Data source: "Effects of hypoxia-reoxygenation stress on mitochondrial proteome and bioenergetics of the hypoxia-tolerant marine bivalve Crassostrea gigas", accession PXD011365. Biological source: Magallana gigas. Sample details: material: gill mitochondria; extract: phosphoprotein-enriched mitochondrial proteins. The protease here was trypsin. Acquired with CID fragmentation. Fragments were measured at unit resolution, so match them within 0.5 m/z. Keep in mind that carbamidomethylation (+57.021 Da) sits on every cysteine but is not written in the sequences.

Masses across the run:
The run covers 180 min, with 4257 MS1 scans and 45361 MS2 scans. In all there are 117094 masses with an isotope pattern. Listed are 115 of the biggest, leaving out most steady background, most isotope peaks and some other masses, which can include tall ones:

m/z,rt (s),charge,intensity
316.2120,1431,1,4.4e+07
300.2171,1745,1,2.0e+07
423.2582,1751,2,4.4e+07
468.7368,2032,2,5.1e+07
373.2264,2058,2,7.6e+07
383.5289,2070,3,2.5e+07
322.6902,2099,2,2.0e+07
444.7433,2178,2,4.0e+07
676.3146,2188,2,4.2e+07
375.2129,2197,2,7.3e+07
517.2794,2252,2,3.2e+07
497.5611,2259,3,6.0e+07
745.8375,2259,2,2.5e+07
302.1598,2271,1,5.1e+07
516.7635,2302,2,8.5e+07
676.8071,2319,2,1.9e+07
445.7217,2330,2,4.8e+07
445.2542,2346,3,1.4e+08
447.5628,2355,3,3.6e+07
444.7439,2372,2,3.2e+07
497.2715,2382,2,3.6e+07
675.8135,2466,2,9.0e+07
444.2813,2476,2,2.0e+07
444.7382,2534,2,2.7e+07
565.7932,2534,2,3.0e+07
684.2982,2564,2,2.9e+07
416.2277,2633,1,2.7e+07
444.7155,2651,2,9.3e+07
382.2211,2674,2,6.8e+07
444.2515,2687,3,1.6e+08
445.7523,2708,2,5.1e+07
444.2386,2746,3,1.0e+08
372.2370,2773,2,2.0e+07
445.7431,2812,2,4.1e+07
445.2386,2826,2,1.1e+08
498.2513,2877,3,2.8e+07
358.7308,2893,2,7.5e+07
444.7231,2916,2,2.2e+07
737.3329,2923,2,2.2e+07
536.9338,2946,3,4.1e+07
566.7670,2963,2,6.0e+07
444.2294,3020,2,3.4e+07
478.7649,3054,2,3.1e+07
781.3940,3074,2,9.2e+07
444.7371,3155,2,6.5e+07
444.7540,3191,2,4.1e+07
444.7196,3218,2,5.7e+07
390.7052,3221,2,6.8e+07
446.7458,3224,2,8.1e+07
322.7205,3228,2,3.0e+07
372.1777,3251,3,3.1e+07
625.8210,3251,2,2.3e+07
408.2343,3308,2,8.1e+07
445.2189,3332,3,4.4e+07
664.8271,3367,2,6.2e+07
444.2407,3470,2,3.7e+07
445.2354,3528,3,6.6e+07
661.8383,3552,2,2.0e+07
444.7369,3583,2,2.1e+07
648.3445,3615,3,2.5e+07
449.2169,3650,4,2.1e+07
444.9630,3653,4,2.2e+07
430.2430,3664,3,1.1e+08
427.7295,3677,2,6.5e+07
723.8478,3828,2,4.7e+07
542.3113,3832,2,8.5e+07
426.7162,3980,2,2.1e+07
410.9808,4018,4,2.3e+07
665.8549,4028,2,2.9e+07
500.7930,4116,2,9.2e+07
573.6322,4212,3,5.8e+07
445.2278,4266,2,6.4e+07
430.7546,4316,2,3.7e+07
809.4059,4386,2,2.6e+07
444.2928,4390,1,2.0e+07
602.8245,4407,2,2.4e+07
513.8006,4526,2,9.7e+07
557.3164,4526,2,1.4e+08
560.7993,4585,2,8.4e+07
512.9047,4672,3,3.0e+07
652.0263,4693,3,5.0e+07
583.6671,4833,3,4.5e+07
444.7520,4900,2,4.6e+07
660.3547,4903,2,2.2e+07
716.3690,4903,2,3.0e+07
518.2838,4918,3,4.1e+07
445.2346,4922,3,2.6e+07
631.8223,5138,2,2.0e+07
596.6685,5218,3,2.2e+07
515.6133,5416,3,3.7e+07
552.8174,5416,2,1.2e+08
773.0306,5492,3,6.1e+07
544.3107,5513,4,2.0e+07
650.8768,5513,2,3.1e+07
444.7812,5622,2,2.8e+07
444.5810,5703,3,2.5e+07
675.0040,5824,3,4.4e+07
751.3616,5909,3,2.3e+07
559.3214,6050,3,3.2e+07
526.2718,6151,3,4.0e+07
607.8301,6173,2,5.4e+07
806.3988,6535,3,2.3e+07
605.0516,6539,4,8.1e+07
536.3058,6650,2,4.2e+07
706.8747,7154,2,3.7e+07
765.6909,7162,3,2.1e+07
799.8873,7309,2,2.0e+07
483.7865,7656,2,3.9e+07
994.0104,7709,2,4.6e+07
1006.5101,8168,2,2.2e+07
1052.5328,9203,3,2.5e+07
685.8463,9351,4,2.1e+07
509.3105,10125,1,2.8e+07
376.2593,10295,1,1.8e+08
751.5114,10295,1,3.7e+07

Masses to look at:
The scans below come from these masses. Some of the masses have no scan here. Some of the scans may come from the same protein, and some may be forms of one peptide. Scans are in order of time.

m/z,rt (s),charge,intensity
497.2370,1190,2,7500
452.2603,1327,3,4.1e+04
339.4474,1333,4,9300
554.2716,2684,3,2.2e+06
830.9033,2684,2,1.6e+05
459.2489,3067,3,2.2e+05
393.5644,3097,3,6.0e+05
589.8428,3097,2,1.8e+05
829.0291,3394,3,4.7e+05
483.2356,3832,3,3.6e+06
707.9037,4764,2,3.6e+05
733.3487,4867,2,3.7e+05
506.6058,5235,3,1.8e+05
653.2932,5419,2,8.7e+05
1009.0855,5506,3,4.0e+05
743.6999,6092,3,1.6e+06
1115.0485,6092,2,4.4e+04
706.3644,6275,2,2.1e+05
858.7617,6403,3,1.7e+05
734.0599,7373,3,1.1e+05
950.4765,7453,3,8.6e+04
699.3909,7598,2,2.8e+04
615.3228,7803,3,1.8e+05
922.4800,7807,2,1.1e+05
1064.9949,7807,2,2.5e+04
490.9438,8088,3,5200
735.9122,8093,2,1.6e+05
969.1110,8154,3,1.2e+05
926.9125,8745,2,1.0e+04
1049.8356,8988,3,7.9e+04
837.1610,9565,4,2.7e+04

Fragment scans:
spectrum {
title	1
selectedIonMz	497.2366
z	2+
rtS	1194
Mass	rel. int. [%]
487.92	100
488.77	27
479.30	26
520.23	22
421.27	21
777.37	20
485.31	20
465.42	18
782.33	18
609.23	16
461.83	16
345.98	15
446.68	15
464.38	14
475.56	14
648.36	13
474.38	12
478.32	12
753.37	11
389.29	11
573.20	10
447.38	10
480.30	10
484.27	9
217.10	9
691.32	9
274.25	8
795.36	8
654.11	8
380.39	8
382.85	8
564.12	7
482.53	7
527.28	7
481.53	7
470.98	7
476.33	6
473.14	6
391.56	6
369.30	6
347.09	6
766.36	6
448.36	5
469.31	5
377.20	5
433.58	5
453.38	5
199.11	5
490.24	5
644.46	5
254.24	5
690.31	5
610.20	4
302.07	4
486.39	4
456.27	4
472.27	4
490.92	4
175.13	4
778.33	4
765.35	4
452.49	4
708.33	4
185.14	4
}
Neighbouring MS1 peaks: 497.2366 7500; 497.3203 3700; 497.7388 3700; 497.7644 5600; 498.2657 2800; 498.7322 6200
Peak labels:
- y1, 175.13
- b2-18, 199.11
- b2, 217.10
- y2, 274.25
- b3, 345.98
- y6(2+), 389.29
- y3, 421.27
- y7(2+), 446.68
- p-18(2+), 487.92
- y4, 520.23
- b5, 573.20
- y5, 648.36
- y6, 777.37
- y6+i, 778.33
Candidate: TDEQVM(ox)VR, probability 0.99
Protein: Talin-1 (A0A8W8NQ89, Magallana gigas)

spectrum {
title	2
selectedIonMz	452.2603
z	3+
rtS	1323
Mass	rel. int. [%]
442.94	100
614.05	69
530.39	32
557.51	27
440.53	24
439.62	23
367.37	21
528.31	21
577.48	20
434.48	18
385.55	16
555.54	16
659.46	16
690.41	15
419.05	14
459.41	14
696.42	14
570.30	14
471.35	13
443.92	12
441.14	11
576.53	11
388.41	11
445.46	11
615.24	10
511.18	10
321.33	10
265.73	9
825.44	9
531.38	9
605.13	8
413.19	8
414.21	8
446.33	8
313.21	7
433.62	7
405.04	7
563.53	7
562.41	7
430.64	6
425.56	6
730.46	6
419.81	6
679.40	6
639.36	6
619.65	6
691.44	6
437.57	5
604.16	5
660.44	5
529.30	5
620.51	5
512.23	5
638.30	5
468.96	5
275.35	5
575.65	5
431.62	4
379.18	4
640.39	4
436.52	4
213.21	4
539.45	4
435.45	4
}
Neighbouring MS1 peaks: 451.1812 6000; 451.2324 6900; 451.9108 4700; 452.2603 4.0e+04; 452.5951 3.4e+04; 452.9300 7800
Peak labels:
- y5(2+), 265.73
- y2, 275.35
- b6(2+), 313.21
- y3, 388.41
- b8(2+), 413.19
- y9(2+), 442.94
- y4, 459.41
- b4, 471.35
- b5, 528.31
- b5+i, 529.30
- y5, 530.39
- y5+i, 531.38
- y11(2+), 557.51
- b12(2+) or y12-18(2+), 605.13
- y12(2+), 614.05
- y6, 659.46
- y6+i, 660.44
- b7-17, 679.40
- b7, 696.42
- y7, 730.46
- b8, 825.44
Candidate: KLNDGPAEAAIKK, probability 0.99
Protein: Outer dynein arm-docking complex subunit 4 (A0A8W8L5T0, Magallana gigas)

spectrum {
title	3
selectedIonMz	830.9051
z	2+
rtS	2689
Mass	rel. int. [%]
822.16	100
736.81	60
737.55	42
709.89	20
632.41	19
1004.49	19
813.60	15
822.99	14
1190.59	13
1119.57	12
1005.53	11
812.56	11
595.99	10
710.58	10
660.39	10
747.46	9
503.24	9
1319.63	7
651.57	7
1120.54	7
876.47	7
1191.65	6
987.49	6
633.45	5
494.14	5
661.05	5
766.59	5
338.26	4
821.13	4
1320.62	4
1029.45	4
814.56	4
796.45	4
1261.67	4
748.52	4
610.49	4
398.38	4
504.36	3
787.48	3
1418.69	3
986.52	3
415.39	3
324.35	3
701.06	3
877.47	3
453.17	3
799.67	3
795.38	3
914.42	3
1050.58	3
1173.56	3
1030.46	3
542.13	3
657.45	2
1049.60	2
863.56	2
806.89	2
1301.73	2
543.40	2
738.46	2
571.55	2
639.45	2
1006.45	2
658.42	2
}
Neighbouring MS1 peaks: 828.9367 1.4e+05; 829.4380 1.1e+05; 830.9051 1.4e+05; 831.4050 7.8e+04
Peak labels:
- b3-18, 324.35
- y3-18, 398.38
- b4-18, 453.17
- y4 or y8(2+), 503.24
- y10(2+), 595.99
- y5, 632.41
- y5+i, 633.45
- b6-18, 639.45
- b6, 657.45
- y11(2+), 660.39
- y12(2+), 709.89
- y6, 747.46
- y6+i, 748.52
- y13(2+), 766.59
- p-18(2+), 822.16
- y7, 876.47
- y7+i, 877.47
- b8, 914.42
- y8-18, 986.52
- y8-17, 987.49
- y8, 1004.49
- y8+i, 1005.53
- b9, 1029.45
- b9+i, 1030.46
- y9, 1119.57
- y9+i, 1120.54
- y10-17, 1173.56
- y10, 1190.59
- y10+i, 1191.65
- y11, 1319.63
- y11+i, 1320.62
- y12, 1418.69
Candidate: EIVEADQEDESLRK, probability 0.99
Protein: Rho GDP-dissociation inhibitor 3 (A0A8W8LTW2, Magallana gigas)

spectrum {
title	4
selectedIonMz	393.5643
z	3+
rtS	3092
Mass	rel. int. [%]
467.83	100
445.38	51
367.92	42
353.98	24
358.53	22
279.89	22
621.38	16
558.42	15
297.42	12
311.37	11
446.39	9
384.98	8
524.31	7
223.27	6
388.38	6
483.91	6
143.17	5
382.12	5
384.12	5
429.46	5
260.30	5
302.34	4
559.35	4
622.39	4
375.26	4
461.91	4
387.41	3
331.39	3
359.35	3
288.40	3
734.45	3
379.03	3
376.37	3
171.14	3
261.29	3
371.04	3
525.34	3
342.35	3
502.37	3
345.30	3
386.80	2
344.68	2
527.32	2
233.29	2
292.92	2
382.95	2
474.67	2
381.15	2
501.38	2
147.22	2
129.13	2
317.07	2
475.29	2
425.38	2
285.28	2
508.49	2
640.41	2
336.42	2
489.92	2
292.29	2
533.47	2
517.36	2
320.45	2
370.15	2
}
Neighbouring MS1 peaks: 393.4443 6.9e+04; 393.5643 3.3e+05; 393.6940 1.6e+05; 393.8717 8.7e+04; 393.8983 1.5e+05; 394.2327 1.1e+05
Peak labels:
- y5(2+), 223.27
- y2, 260.30
- y6(2+), 279.89
- b5(2+), 311.37
- y3, 331.39
- b6(2+), 367.92
- y4, 388.38
- y5, 445.38
- y5+i, 446.39
- y6, 558.42
- y6+i, 559.35
- b5, 621.38
- b5+i, 622.39
- b6, 734.45
Candidate: YKESLLGGAIK, probability 0.99
Protein: Rho GDP-dissociation inhibitor 3 (A0A8W8LTW2, Magallana gigas)

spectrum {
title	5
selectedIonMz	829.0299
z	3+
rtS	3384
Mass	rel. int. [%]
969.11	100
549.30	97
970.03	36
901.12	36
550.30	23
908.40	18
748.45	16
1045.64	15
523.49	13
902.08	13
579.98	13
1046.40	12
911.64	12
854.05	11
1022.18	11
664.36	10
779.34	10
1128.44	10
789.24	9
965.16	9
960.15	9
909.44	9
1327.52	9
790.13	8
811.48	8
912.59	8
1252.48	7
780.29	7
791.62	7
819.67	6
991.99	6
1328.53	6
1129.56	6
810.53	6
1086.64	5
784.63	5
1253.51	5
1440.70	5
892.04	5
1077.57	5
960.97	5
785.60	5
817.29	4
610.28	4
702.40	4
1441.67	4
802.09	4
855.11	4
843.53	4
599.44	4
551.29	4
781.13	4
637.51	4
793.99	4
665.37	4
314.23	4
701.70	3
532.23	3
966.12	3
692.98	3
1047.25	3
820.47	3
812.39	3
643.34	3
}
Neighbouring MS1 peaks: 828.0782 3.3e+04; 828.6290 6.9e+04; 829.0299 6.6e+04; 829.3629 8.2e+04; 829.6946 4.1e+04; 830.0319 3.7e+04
Peak labels:
- b3, 314.23
- y8(2+), 523.49
- y4-17, 532.23
- y4, 549.30
- y4+i, 550.30
- y9(2+), 579.98
- y10(2+), 637.51
- y5, 664.36
- y5+i, 665.37
- y19(3+), 748.45
- y6, 779.34
- y6+i, 780.29
- b14(2+), 789.24
- y13(2+), 802.09
- b15(2+), 854.05
- y15-18(2+), 892.04
- y15(2+), 901.12
- y7, 908.40
- y7+i, 909.44
- b16(2+), 911.64
- b17-18(2+), 960.15
- y16(2+), 965.16
- b17(2+), 969.11
- y17(2+), 1022.18
- y8, 1045.64
- y18-18(2+), 1077.57
- y18(2+), 1086.64
- b12, 1327.52
- b12+i, 1328.53
- b13, 1440.70
- b13+i, 1441.67
Candidate: (ac)-AEAENKPTAEEDLHEDDPNYR, probability 0.99
Protein: Rho GDP-dissociation inhibitor 3 (A0A8W8LTW2, Magallana gigas)

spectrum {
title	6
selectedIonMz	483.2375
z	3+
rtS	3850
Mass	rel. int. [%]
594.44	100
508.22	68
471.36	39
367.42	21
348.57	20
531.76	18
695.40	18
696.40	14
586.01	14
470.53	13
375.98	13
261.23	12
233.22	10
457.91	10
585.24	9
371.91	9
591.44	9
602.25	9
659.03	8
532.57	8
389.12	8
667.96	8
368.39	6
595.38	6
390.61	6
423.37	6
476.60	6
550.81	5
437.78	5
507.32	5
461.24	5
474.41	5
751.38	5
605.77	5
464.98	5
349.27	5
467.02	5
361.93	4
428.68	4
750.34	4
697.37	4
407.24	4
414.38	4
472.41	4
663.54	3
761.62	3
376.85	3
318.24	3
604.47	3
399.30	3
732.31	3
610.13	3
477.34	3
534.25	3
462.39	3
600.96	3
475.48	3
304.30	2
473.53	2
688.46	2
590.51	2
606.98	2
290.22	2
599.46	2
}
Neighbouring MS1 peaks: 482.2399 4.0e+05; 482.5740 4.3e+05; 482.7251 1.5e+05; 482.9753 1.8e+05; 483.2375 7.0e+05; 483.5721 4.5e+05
Peak labels:
- a2, 233.22
- b2, 261.23
- y6(2+), 371.91
- y8(2+) or b9(2+), 457.91
- b6, 591.44
- y11(2+), 594.44
- y12-18(2+), 659.03
Candidate: LFSSVGDAHEMVR, probability 0.99
Protein: Talin-1 (A0A8W8NQ89, Magallana gigas)

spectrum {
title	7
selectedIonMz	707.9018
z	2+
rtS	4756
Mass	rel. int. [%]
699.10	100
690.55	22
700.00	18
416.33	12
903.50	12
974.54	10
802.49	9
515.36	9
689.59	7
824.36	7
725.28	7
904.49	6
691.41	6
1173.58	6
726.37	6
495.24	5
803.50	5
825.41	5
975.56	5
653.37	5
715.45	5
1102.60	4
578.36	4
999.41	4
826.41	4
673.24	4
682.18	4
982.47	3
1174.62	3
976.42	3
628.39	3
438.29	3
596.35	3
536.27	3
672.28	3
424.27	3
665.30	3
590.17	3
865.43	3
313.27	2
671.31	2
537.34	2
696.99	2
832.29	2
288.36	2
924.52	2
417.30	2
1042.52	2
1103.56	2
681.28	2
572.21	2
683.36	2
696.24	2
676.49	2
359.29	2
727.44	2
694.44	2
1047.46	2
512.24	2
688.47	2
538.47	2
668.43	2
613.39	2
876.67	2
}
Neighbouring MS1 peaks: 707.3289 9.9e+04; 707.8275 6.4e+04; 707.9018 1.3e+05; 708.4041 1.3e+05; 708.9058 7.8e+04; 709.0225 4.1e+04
Peak labels:
- b3, 313.27
- y3, 359.29
- y4, 416.33
- y4+i, 417.30
- b4-17, 424.27
- b5-17, 495.24
- b5, 512.24
- y5, 515.36
- b6-17, 596.35
- b6, 613.39
- y6, 628.39
- p-18(2+), 699.10
- y7, 715.45
- y8, 802.49
- y8+i, 803.50
- y9, 903.50
- y9+i, 904.49
- y10, 974.54
- y10+i, 975.56
- b10-17, 982.47
- y11, 1102.60
- y11+i, 1103.56
- y12, 1173.58
- y12+i, 1174.62
Candidate: QLAQATSSLVGAIR, probability 0.99
Protein: Talin-1 (A0A8W8NQ89, Magallana gigas)

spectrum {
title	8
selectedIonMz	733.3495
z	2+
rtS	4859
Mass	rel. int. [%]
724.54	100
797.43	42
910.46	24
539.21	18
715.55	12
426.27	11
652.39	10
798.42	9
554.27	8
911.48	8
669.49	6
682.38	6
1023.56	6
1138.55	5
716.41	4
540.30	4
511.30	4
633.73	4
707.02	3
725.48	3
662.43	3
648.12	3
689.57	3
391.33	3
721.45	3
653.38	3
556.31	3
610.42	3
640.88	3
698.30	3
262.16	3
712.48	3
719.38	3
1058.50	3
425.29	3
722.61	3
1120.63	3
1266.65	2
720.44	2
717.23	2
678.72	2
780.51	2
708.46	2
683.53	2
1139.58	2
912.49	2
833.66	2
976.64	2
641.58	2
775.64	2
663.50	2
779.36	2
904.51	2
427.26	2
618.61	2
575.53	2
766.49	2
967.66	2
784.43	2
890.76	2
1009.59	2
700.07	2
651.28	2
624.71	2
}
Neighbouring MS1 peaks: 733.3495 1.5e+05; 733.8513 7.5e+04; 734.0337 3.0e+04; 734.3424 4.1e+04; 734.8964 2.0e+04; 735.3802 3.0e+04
Peak labels:
- y2, 262.16
- y3, 391.33
- b4-18, 425.29
- b4-17, 426.27
- b4-17+i, 427.26
- b5-17, 539.21
- b5-17+i, 540.30
- y4, 554.27
- b5, 556.31
- b6-17, 652.39
- b6-17+i, 653.38
- y5, 682.38
- y5+i, 683.53
- p-18(2+), 724.54
- y6-18, 779.36
- b7, 784.43
- y6, 797.43
- y6+i, 798.42
- y7, 910.46
- y7+i, 911.48
- b8, 912.49
- y8, 1023.56
- b9-17, 1058.50
- y9-18, 1120.63
- y9, 1138.55
- y9+i, 1139.58
- y10, 1266.65
Candidate: QAQDLIDQYESR, probability 0.99
Protein: Phosphoinositide phospholipase C (CGI_10010711, K1PR23, Magallana gigas)

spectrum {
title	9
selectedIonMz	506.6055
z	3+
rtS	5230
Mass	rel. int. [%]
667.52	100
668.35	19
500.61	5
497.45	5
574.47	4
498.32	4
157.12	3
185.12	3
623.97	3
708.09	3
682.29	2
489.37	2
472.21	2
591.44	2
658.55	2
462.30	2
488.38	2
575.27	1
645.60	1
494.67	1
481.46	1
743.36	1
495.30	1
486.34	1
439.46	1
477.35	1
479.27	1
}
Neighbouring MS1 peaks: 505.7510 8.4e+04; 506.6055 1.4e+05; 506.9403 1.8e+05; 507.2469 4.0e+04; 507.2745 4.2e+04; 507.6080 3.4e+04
Peak labels:
- a2, 157.12
- b2, 185.12
- p-18(3+), 500.61
- y9(2+), 574.47
- y10(2+), 623.97
- y11(2+), 667.52
Candidate: AISVWEEKLPMSK, probability 0.99
Protein: Outer dynein arm-docking complex subunit 4 (A0A8W8L5T0, Magallana gigas)

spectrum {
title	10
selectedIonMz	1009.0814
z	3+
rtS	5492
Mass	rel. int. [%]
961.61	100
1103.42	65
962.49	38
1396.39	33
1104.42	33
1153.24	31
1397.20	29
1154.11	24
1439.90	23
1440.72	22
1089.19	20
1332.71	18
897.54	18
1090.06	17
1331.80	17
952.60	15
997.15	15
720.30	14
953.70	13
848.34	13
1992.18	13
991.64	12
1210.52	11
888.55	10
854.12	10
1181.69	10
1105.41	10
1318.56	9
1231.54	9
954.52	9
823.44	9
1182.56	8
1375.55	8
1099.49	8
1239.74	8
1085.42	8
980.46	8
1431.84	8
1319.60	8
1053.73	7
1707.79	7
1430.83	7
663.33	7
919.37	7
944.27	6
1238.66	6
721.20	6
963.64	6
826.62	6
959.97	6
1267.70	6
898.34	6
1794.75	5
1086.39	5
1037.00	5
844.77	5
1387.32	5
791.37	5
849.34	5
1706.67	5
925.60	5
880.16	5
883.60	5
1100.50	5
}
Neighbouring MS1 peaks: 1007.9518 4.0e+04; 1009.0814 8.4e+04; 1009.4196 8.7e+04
Peak labels:
- y8, 720.30
- y8+i, 721.20
- y9, 791.37
- b6, 823.44
- y10, 848.34
- y10+i, 849.34
- b14(2+), 854.12
- y20(2+), 883.60
- b15-18(2+), 888.55
- b15(2+), 897.54
- y11, 919.37
- b7 or b16-18(2+), 952.60
- b16(2+), 961.61
- y22(2+), 1037.00
- b18(2+), 1053.73
- y13-18, 1085.42
- b19(2+), 1089.19
- b8, 1099.49
- b8+i, 1100.50
- y13, 1103.42
- y13+i, 1104.42
- b21(2+), 1153.24
- y24(2+) or b22(2+), 1181.69
- y14, 1231.54
- y15, 1318.56
- y15+i, 1319.60
- b26(2+), 1331.80
- b27-18(2+), 1387.32
- b27(2+), 1396.39
- b28(2+), 1439.90
- b14, 1706.67
Candidate: FRDMLCEFCDSSSASKPSAGAGGGGEESQ isolated at M+1, probability 0.50
Protein: Transcriptional activator protein Pur-alpha (CGI_10018991, K1RWS2, Magallana gigas), if the peptide is right

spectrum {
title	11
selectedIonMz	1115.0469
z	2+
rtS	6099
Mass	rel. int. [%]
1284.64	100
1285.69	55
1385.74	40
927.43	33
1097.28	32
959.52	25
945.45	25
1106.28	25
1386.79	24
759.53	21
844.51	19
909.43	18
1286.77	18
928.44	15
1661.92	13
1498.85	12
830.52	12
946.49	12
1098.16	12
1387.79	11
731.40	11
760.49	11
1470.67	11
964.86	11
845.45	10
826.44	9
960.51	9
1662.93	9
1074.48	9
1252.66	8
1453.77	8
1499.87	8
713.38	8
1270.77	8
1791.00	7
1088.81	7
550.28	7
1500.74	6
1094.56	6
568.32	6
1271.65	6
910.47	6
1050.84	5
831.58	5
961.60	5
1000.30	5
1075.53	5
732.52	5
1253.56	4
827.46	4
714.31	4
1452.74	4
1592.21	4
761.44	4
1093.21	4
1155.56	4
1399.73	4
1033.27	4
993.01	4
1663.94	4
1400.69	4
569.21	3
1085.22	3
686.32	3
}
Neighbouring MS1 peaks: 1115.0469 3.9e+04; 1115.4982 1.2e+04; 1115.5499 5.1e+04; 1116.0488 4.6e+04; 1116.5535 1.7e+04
Peak labels:
- b5-18, 550.28
- b5, 568.32
- b6-18, 713.38
- b6, 731.40
- b6+i, 732.52
- y7, 759.53
- y7+i, 760.49
- b7-18, 826.44
- b7-18+i, 827.46
- y8, 830.52
- b7, 844.51
- b7+i, 845.45
- b8-18, 927.43
- b8-18+i, 928.44
- b8, 945.45
- b8+i, 946.49
- y9, 959.52
- y9+i, 960.51
- y17(2+), 964.86
- y10, 1074.48
- y10+i, 1075.53
- p-18(2+), 1106.28
- b10, 1155.56
- b11-18, 1252.66
- b11-18+i, 1253.56
- b11, 1270.77
- b11+i, 1271.65
- y12, 1284.64
- y12+i, 1285.69
- y13, 1385.74
- y13+i, 1386.79
- b12, 1399.73
- b12+i, 1400.69
- b13-18, 1452.74
- b13, 1470.67
- y14, 1498.85
- y14+i, 1499.87
- y15, 1661.92
- y15+i, 1662.93
- y16, 1791.00
Candidate: ETAHEYLTPIDEAPSGMLVR, probability 0.99
Protein: Rho GDP-dissociation inhibitor 3 (A0A8W8LTW2, Magallana gigas)

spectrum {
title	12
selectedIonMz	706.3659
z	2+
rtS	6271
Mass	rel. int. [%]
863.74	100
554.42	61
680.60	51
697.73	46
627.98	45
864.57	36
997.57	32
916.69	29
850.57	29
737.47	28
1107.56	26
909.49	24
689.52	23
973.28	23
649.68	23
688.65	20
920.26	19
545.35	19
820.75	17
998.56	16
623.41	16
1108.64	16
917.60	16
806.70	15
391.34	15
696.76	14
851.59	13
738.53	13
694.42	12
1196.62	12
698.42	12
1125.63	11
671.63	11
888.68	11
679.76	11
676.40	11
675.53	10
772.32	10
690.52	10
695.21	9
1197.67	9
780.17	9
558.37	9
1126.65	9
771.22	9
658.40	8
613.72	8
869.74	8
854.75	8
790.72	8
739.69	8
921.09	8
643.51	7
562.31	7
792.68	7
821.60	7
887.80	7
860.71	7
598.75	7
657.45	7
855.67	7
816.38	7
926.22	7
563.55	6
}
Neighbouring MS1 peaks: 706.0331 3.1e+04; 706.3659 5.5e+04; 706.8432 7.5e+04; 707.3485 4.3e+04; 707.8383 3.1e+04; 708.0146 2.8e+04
Peak labels:
- b5-17, 545.35
- y9-18(2+), 554.42
- b5, 562.31
- y10(2+), 598.75
- y5, 623.41
- b6-18, 657.45
- b6-17, 658.40
- b6, 675.53
- p-18(2+), 697.73
- y6, 737.47
- y6+i, 738.53
- y7, 850.57
- y7+i, 851.59
- y8, 997.57
- y8+i, 998.56
- y9, 1125.63
- y9+i, 1126.65
- y10, 1196.62
- y10+i, 1197.67
Candidate: TNAQFLNDFITK, probability 0.99
Protein: Serine/threonine-protein kinase 11-interacting protein (A0A8W8N877, Magallana gigas)

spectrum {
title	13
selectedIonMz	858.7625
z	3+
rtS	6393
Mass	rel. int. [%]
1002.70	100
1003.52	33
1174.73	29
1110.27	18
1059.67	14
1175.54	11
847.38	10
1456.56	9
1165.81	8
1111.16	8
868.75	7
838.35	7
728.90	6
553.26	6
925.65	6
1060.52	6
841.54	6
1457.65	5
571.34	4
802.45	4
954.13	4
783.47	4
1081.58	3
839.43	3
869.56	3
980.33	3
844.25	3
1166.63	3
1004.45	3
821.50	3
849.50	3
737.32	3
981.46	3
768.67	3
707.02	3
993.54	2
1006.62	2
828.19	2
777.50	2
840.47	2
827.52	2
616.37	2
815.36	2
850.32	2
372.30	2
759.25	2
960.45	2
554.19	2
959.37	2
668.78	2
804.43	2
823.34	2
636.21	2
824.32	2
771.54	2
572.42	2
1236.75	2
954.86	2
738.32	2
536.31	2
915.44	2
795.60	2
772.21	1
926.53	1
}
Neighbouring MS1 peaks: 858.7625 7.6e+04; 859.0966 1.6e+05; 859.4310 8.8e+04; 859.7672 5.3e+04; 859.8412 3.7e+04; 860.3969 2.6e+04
Peak labels:
- b5-18, 553.26
- b5-18+i, 554.19
- b5, 571.34
- b5+i, 572.42
- y5, 616.37
- y7, 802.45
- y15(2+), 868.75
- y16(2+), 925.65
- y17(2+), 954.13
- y18-18(2+), 993.54
- y18(2+), 1002.70
- y19(2+), 1059.67
- y20(2+), 1110.27
- y21(2+), 1174.73
Candidate: IIETNPGNPQDYGLFLADEDPKK, probability 0.99
Protein: Talin-1 (A0A8W8NQ89, Magallana gigas)

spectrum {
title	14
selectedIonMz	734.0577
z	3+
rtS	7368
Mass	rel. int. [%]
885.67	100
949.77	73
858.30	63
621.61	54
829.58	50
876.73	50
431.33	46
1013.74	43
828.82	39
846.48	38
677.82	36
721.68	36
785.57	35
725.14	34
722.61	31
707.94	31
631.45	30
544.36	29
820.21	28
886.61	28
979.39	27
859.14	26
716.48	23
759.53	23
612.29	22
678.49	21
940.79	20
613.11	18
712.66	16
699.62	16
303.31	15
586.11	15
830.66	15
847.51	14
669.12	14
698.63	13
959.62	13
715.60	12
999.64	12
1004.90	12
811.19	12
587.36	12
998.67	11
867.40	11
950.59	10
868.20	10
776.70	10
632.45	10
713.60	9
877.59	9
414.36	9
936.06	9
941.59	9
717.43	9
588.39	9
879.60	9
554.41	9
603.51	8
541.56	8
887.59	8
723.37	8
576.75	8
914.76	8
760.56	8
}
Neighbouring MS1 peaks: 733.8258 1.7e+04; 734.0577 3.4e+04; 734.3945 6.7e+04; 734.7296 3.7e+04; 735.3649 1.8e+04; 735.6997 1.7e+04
Peak labels:
- y2, 303.31
- y3, 431.33
- b10-18(2+), 541.56
- y4, 544.36
- b11-18(2+), 576.75
- b11(2+), 586.11
- b12(2+), 621.61
- y5, 631.45
- y5+i, 632.45
- b13-18(2+), 669.12
- b13(2+), 677.82
- b14-18(2+), 712.66
- b14(2+), 721.68
- y6, 759.53
- y6+i, 760.56
- b15(2+), 785.57
- b16(2+), 828.82
- y7, 846.48
- y7+i, 847.51
- b17-18(2+), 876.73
- b17(2+), 885.67
- b18(2+), 949.77
- y8, 959.62
- b19(2+), 1013.74
Candidate: SIRDLDQASLAAISQSLQQR, probability 0.99
Protein: Talin-1 (A0A8W8NQ89, Magallana gigas)

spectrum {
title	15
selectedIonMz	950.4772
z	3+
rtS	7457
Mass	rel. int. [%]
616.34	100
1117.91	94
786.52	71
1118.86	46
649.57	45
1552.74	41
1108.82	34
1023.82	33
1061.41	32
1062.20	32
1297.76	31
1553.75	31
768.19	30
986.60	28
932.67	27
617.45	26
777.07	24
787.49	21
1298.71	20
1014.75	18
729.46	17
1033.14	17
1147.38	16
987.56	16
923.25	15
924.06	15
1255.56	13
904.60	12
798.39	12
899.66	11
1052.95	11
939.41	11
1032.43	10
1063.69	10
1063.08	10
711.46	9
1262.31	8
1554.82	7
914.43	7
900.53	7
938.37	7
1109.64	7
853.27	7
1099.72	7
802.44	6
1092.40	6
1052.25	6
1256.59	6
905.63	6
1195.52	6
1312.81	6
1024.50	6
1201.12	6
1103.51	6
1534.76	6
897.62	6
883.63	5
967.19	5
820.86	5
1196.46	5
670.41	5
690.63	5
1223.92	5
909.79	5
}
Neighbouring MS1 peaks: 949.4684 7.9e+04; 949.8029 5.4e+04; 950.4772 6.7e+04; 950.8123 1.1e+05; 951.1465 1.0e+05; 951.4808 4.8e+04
Peak labels:
- y5, 616.34
- y5+i, 617.45
- y12(2+), 649.57
- y6-18 or b12-18(2+), 711.46
- y6, 729.46
- b13(2+), 777.07
- y7, 786.52
- y7+i, 787.49
- y15(2+), 798.39
- y8, 899.66
- y8+i, 900.53
- b16(2+), 932.67
- b17-18(2+), 967.19
- y9, 986.60
- y9+i, 987.56
- b18(2+), 1032.43
- b19-18(2+), 1052.25
- b19(2+), 1061.41
- y20(2+), 1092.40
- y10, 1099.72
- b20-18(2+), 1108.82
- b20(2+), 1117.91
- b10, 1255.56
- b10+i, 1256.59
- y12, 1297.76
- y12+i, 1298.71
- b13-18, 1534.76
- b13, 1552.74
- b13+i, 1553.75
Candidate: NIEYFSEKEDPSIPTISLGIPNTER, probability 0.90
Protein: Fringe-like glycosyltransferase domain-containing protein (A0A8W8K952, Magallana gigas)

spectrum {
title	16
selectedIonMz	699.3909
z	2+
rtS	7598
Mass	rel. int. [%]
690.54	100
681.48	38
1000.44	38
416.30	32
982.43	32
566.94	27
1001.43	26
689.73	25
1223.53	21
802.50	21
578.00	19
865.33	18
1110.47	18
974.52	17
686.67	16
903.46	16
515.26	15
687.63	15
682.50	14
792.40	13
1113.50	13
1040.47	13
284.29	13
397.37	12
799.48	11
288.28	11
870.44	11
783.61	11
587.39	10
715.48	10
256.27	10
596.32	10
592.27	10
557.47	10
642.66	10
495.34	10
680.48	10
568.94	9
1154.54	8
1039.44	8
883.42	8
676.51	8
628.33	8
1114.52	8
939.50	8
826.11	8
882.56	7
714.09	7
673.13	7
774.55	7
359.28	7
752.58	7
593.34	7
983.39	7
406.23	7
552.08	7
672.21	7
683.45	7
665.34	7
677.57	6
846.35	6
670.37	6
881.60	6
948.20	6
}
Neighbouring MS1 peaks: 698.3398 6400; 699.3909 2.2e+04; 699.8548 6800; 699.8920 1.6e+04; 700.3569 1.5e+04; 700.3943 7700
Relative to scan 7, the neutral mass is about 17.02 Da lighter. Shared peaks include scan 7's y3, y4, y5, y6, y7, y8, y9 and y10. Shifted by that mass: that scan's b5 to 495.34, b6 to 596.32.
Peak labels:
- y2, 288.28
- y3, 359.28
- b4-18, 406.23
- y4, 416.30
- b5, 495.34
- y5, 515.26
- y12(2+), 587.39
- b6, 596.32
- y6, 628.33
- b7-18, 665.34
- p-18(2+), 690.54
- y7, 715.48
- y8, 802.50
- b9-18, 865.33
- b9, 883.42
- y9, 903.46
- y10, 974.52
- b10, 982.43
- b10+i, 983.39
- b11, 1039.44
- b12, 1110.47
- b13, 1223.53
Candidate: (pyro)-QLAQATSSLVGAIR, probability 0.99
Protein: Talin-1 (A0A8W8NQ89, Magallana gigas)

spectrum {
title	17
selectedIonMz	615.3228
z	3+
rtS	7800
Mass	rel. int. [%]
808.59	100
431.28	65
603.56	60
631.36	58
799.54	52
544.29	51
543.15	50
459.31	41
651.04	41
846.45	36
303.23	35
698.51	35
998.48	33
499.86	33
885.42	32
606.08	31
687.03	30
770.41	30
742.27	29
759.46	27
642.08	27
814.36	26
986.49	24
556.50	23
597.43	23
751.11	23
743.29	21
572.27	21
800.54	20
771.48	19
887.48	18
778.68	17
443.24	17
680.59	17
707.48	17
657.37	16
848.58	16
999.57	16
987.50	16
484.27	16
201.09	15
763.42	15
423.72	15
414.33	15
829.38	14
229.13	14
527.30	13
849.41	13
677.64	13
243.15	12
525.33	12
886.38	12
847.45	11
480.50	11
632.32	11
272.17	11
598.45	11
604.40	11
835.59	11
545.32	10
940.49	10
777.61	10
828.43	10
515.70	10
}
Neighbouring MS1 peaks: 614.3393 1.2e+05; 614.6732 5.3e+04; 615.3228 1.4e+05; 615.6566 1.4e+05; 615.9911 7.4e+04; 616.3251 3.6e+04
Compared with scan 14, this peptide measures about 356.20 Da lighter. The peaks in common include that scan's y2, y3, y4, y5, y6 and y7. Moved by the same mass, divided by the ion's charge: that scan's b12(2+) to 443.24 (b9(2+) here), b13(2+) to 499.86 (b10(2+) here), b16(2+) to 651.04 (b13(2+) here), b17(2+) to 707.48 (b14(2+) here), b19(2+) to 835.59 (b16(2+) here).
Peak labels:
- a2, 201.09
- b2, 229.13
- y2, 303.23
- y7(2+), 423.72
- y3, 431.28
- b9(2+), 443.24
- y8(2+), 480.50
- b10(2+), 499.86
- y9(2+), 515.70
- y4-17, 527.30
- b5 or b11(2+), 543.15
- y4, 544.29
- y4+i, 545.32
- y5, 631.36
- y5+i, 632.32
- b13(2+), 651.04
- y13(2+), 687.03
- b14-18(2+), 698.51
- b14(2+), 707.48
- y14(2+), 751.11
- y6, 759.46
- y15(2+), 808.59
- b8, 814.36
- y7-18, 828.43
- y7-17, 829.38
- b16(2+), 835.59
- y7, 846.45
- y7+i, 847.45
- b9, 885.42
- b9+i, 886.38
- b10, 998.48
- b10+i, 999.57
Candidate: DLDQASLAAISQSLQQR, probability 0.99
Protein: Talin-1 (A0A8W8NQ89, Magallana gigas)

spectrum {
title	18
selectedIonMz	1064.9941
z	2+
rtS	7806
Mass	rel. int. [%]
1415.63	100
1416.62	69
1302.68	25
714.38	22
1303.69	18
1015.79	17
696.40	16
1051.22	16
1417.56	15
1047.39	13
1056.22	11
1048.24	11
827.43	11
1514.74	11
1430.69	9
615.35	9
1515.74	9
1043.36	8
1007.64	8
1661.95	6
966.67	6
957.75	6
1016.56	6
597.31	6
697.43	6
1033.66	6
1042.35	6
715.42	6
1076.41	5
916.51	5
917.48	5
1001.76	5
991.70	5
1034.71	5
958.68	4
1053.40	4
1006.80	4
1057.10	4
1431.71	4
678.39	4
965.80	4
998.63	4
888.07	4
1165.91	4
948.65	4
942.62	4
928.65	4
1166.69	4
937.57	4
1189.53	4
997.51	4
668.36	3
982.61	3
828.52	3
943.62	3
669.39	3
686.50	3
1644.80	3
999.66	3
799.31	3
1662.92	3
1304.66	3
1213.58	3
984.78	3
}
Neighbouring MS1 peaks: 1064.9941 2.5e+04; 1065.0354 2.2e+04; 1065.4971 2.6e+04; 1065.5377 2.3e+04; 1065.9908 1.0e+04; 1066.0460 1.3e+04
Peak labels:
- b6-18, 597.31
- b6, 615.35
- y5, 668.36
- a7, 686.50
- b7-18, 696.40
- b7-18+i, 697.43
- b7, 714.38
- b7+i, 715.42
- y7, 916.51
- p-18(2+), 1056.22
- y8, 1076.41
- y9, 1189.53
- b11, 1213.58
- y11, 1415.63
- y11+i, 1416.62
- y12, 1514.74
- y12+i, 1515.74
Candidate: GVDLTEVPELCTFDYNEK, probability 0.90
Protein: Fringe-like glycosyltransferase domain-containing protein (A0A8W8K952, Magallana gigas)

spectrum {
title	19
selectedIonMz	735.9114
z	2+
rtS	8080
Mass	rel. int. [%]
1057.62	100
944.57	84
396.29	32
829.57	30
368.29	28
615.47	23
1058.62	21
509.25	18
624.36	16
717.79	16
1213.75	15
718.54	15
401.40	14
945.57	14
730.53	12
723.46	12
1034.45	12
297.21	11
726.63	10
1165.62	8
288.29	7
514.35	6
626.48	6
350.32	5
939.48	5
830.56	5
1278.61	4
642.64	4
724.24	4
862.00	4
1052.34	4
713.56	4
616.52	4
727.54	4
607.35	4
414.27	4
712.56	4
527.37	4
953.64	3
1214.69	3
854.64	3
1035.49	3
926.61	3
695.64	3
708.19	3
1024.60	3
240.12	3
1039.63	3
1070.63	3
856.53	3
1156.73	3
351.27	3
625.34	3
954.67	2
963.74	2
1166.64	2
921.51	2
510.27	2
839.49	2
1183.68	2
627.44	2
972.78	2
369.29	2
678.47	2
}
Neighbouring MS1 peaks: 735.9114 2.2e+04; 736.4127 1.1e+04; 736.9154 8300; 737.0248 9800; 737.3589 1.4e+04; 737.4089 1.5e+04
Peak labels:
- b2-18, 240.12
- y2, 288.29
- b3-18, 297.21
- b4-18, 396.29
- y3, 401.40
- b4, 414.27
- b5-18, 509.25
- y4, 514.35
- b5, 527.37
- y5, 615.47
- y5+i, 616.52
- b6-18, 624.36
- y6-18, 712.56
- b7-18, 723.46
- y6, 730.53
- y7, 829.57
- y7+i, 830.56
- b8-17, 839.49
- b8, 856.53
- y8-18, 926.61
- b9-18, 939.48
- y8, 944.57
- y8+i, 945.57
- y9-18, 1039.63
- y9, 1057.62
- y9+i, 1058.62
- b10, 1070.63
- y10, 1156.73
- b11-18, 1165.62
- b11, 1183.68
- y11, 1213.75
- y11+i, 1214.69
Candidate: EQGVLDVDTLLLR, probability 0.99
Protein: Talin-1 (A0A8W8NQ89, Magallana gigas)

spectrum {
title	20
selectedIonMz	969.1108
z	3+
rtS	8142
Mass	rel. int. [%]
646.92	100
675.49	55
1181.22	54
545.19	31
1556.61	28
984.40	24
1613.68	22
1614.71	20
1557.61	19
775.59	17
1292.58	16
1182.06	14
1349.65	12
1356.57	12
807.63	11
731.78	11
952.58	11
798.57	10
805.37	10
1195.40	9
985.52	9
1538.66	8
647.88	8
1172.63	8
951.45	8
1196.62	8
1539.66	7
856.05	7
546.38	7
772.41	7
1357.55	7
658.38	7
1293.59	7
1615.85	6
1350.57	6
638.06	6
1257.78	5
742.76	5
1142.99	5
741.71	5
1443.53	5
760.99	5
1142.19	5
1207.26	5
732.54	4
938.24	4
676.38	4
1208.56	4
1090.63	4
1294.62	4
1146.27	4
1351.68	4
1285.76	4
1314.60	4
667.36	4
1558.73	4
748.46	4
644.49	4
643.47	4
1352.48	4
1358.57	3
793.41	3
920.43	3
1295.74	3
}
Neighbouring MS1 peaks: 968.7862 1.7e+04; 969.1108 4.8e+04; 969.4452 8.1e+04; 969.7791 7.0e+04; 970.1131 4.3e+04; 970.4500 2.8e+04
Peak labels:
- y5, 545.19
- y5+i, 546.38
- y12(2+), 646.92
- y6, 658.38
- y13(2+), 675.49
- y14(2+), 731.78
- y7, 772.41
- y15(2+), 775.59
- b14-18(2+), 798.57
- y22(3+), 805.37
- b14(2+), 807.63
- b15(2+), 856.05
- b17-18(2+) or y18-17(2+), 952.58
- y9, 984.40
- y9+i, 985.52
- b21(2+), 1181.22
- y11, 1195.40
- y22(2+), 1207.26
- y23(2+), 1257.78
- y12, 1292.58
- y12+i, 1293.59
- y13, 1349.65
- y13+i, 1350.57
- b11, 1356.57
- b11+i, 1357.55
- b12, 1443.53
- b13-18, 1538.66
- b13-18+i, 1539.66
- b13, 1556.61
- b13+i, 1557.61
- b14, 1613.68
- b14+i, 1614.71
Candidate: DYLTEFSEHYASLGPPNPDNLPEDGK, probability 0.99
Protein: Transcriptional activator protein Pur-alpha (CGI_10018991, K1RWS2, Magallana gigas)

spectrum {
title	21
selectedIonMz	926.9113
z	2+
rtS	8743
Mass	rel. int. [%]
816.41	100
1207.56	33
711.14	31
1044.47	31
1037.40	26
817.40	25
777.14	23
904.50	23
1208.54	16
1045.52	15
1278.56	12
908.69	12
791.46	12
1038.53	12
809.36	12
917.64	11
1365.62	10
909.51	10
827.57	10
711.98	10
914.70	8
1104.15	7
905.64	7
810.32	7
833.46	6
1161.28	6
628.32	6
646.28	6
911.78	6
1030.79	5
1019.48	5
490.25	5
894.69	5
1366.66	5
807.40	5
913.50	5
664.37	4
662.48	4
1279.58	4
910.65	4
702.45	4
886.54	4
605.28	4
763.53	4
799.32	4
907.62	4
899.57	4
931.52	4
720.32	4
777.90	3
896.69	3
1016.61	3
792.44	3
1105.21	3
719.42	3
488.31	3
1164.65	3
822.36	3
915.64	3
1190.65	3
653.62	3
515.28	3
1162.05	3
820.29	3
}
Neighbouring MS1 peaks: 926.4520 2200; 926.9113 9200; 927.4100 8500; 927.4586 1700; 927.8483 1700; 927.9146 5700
Peak labels:
- b5, 488.31
- y3, 490.25
- y4, 605.28
- b7-18, 628.32
- b7, 646.28
- b8-18, 791.46
- b8-18+i, 792.44
- y6-17, 799.32
- b8, 809.36
- b8+i, 810.32
- y6, 816.41
- y6+i, 817.40
- b9-18, 904.50
- b9-18+i, 905.64
- y7, 931.52
- b10-18, 1019.48
- b10, 1037.40
- b10+i, 1038.53
- y8, 1044.47
- y8+i, 1045.52
- y9, 1207.56
- y9+i, 1208.54
- y10, 1278.56
- y10+i, 1279.58
- y11, 1365.62
- y11+i, 1366.66
Candidate: GLMDASAYLDPNDWER, probability 0.99
Protein: NadR/Ttd14 AAA domain-containing protein (CGI_10010175, K1QHJ3, Magallana gigas)

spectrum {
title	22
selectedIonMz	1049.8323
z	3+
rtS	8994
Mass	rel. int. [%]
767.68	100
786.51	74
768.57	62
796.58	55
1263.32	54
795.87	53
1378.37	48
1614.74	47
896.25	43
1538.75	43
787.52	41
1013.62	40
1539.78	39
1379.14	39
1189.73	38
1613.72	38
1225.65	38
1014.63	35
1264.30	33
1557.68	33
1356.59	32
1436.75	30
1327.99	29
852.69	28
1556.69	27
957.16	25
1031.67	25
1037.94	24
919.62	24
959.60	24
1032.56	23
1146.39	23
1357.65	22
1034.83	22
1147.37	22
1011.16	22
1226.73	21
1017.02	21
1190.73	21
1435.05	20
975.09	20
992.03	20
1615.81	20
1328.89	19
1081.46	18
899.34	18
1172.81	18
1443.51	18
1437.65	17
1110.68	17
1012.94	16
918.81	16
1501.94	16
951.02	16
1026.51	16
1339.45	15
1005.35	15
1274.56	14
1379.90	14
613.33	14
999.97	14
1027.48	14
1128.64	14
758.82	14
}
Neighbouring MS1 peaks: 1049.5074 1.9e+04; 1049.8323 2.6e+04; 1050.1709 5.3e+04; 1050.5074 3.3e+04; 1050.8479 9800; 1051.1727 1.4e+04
Peak labels:
- y11(2+), 613.33
- y14(2+), 767.68
- y7, 786.51
- y7+i, 787.52
- y15(2+), 795.87
- y16(2+), 852.69
- y17(2+), 896.25
- y26(3+) or b26-18(3+), 957.16
- y19(2+), 1012.94
- y9, 1013.62
- y20(2+), 1081.46
- y10, 1128.64
- y21(2+), 1146.39
- y22(2+), 1189.73
- y11, 1225.65
- y11+i, 1226.73
- y23(2+), 1263.32
- y24(2+), 1327.99
- b11, 1356.59
- b11+i, 1357.65
- y25(2+), 1378.37
- y26(2+) or b26-18(2+), 1435.05
- y13, 1436.75
- y13+i, 1437.65
- b13, 1556.69
- b14, 1613.72
- b14+i, 1614.74
Candidate: DYLTEFSEHYASLGPPNPDNLPEDGKLK isolated at M+1, probability 0.55 or DYLTEFSEHYASLGPPN(deam)PDNLPEDGKLK, probability 0.10
The extra dalton could be deamidation or an isotope peak.
Protein: Transcriptional activator protein Pur-alpha (CGI_10018991, K1RWS2, Magallana gigas), if the peptide is right

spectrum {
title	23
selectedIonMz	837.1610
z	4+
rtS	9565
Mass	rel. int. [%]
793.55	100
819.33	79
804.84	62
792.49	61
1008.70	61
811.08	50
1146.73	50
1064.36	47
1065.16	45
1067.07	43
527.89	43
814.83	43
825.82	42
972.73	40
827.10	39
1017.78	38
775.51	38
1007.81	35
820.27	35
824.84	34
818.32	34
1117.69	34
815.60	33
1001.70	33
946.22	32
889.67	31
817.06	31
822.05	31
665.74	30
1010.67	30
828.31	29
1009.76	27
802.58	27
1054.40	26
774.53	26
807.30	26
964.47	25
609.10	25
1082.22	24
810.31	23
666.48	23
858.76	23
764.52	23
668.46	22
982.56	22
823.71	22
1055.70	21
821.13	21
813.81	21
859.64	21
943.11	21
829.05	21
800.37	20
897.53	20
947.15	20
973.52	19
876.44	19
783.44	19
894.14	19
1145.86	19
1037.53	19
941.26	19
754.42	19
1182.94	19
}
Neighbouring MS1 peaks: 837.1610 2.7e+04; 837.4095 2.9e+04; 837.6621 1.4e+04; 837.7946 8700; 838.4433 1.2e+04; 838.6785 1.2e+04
Peak labels:
- y5, 668.46
- b7-17 or y13(2+), 810.31
- b14(2+), 814.83
- b8, 941.26
- y16(2+), 972.73
- b17(2+), 1001.70
- y17(2+), 1007.81
- b9-17, 1037.53
- b9, 1054.40
- y18(2+), 1064.36
Candidate: QQEQDPTNLYIANLPIYFAETNLENMFK isolated at M+1, probability 0.85
Protein: RRM domain-containing protein (A0A8W8MAC6, Magallana gigas)

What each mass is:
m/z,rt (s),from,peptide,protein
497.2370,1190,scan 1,TDEQVM(ox)VR,Talin-1 (A0A8W8NQ89)
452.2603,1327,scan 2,KLNDGPAEAAIKK,Outer dynein arm-docking complex subunit 4 (A0A8W8L5T0)
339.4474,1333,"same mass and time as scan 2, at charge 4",KLNDGPAEAAIKK,Outer dynein arm-docking complex subunit 4 (A0A8W8L5T0)
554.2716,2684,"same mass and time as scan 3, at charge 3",EIVEADQEDESLRK,Rho GDP-dissociation inhibitor 3 (A0A8W8LTW2)
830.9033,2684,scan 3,EIVEADQEDESLRK,Rho GDP-dissociation inhibitor 3 (A0A8W8LTW2)
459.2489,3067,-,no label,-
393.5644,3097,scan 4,YKESLLGGAIK,Rho GDP-dissociation inhibitor 3 (A0A8W8LTW2)
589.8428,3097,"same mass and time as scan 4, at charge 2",YKESLLGGAIK,Rho GDP-dissociation inhibitor 3 (A0A8W8LTW2)
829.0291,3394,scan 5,(ac)-AEAENKPTAEEDLHEDDPNYR,Rho GDP-dissociation inhibitor 3 (A0A8W8LTW2)
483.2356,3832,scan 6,LFSSVGDAHEMVR,Talin-1 (A0A8W8NQ89)
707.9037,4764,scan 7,QLAQATSSLVGAIR,Talin-1 (A0A8W8NQ89)
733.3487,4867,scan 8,QAQDLIDQYESR,Phosphoinositide phospholipase C (K1PR23)
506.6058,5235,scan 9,AISVWEEKLPMSK,Outer dynein arm-docking complex subunit 4 (A0A8W8L5T0)
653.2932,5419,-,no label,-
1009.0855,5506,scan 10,FRDMLCEFCDSSSASKPSAGAGGGGEESQ isolated at M+1 (only a guess),"Transcriptional activator protein Pur-alpha (K1RWS2), if the peptide is right"
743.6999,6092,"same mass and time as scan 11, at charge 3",ETAHEYLTPIDEAPSGMLVR,Rho GDP-dissociation inhibitor 3 (A0A8W8LTW2)
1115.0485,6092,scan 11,ETAHEYLTPIDEAPSGMLVR,Rho GDP-dissociation inhibitor 3 (A0A8W8LTW2)
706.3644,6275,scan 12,TNAQFLNDFITK,Serine/threonine-protein kinase 11-interacting protein (A0A8W8N877)
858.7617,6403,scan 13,IIETNPGNPQDYGLFLADEDPKK,Talin-1 (A0A8W8NQ89)
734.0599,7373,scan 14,SIRDLDQASLAAISQSLQQR,Talin-1 (A0A8W8NQ89)
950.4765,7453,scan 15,NIEYFSEKEDPSIPTISLGIPNTER,Fringe-like glycosyltransferase domain-containing protein (A0A8W8K952)
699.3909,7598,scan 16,(pyro)-QLAQATSSLVGAIR,Talin-1 (A0A8W8NQ89)
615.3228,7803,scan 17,DLDQASLAAISQSLQQR,Talin-1 (A0A8W8NQ89)
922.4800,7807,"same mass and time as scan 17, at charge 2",DLDQASLAAISQSLQQR,Talin-1 (A0A8W8NQ89)
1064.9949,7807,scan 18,GVDLTEVPELCTFDYNEK,Fringe-like glycosyltransferase domain-containing protein (A0A8W8K952)
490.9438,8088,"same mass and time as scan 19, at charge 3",EQGVLDVDTLLLR,Talin-1 (A0A8W8NQ89)
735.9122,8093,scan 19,EQGVLDVDTLLLR,Talin-1 (A0A8W8NQ89)
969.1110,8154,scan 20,DYLTEFSEHYASLGPPNPDNLPEDGK,Transcriptional activator protein Pur-alpha (K1RWS2)
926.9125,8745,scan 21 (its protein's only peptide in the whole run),GLMDASAYLDPNDWER,NadR/Ttd14 AAA domain-containing protein (K1QHJ3) (rests on one peptide)
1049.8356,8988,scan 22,DYLTEFSEHYASLGPPNPDNLPEDGKLK isolated at M+1 (uncertain),"Transcriptional activator protein Pur-alpha (K1RWS2), if the peptide is right"
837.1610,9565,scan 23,QQEQDPTNLYIANLPIYFAETNLENMFK isolated at M+1,RRM domain-containing protein (A0A8W8MAC6)

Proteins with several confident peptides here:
- Scans 1, 6, 7, 13, 14, 16, 17 and 19: 7 peptides of Talin-1 (A0A8W8NQ89, Magallana gigas). These scans cover residues 38-60, 160-172, 799-811, 815-828, 1657-1676 and 1824-1831 of its 2537 residues.
- Scans 2 and 9: 2 peptides of Outer dynein arm-docking complex subunit 4 (A0A8W8L5T0, Magallana gigas). These scans cover residues 384-396 and 474-486 of its 935 residues.
- Scans 3, 4, 5 and 11: 4 peptides of Rho GDP-dissociation inhibitor 3 (A0A8W8LTW2, Magallana gigas). These scans cover residues 11-31, 40-64 and 164-183 of its 215 residues.
- Scans 15 and 18: 2 peptides of Fringe-like glycosyltransferase domain-containing protein (A0A8W8K952, Magallana gigas). These scans cover residues 217-234 and 283-307 of its 495 residues.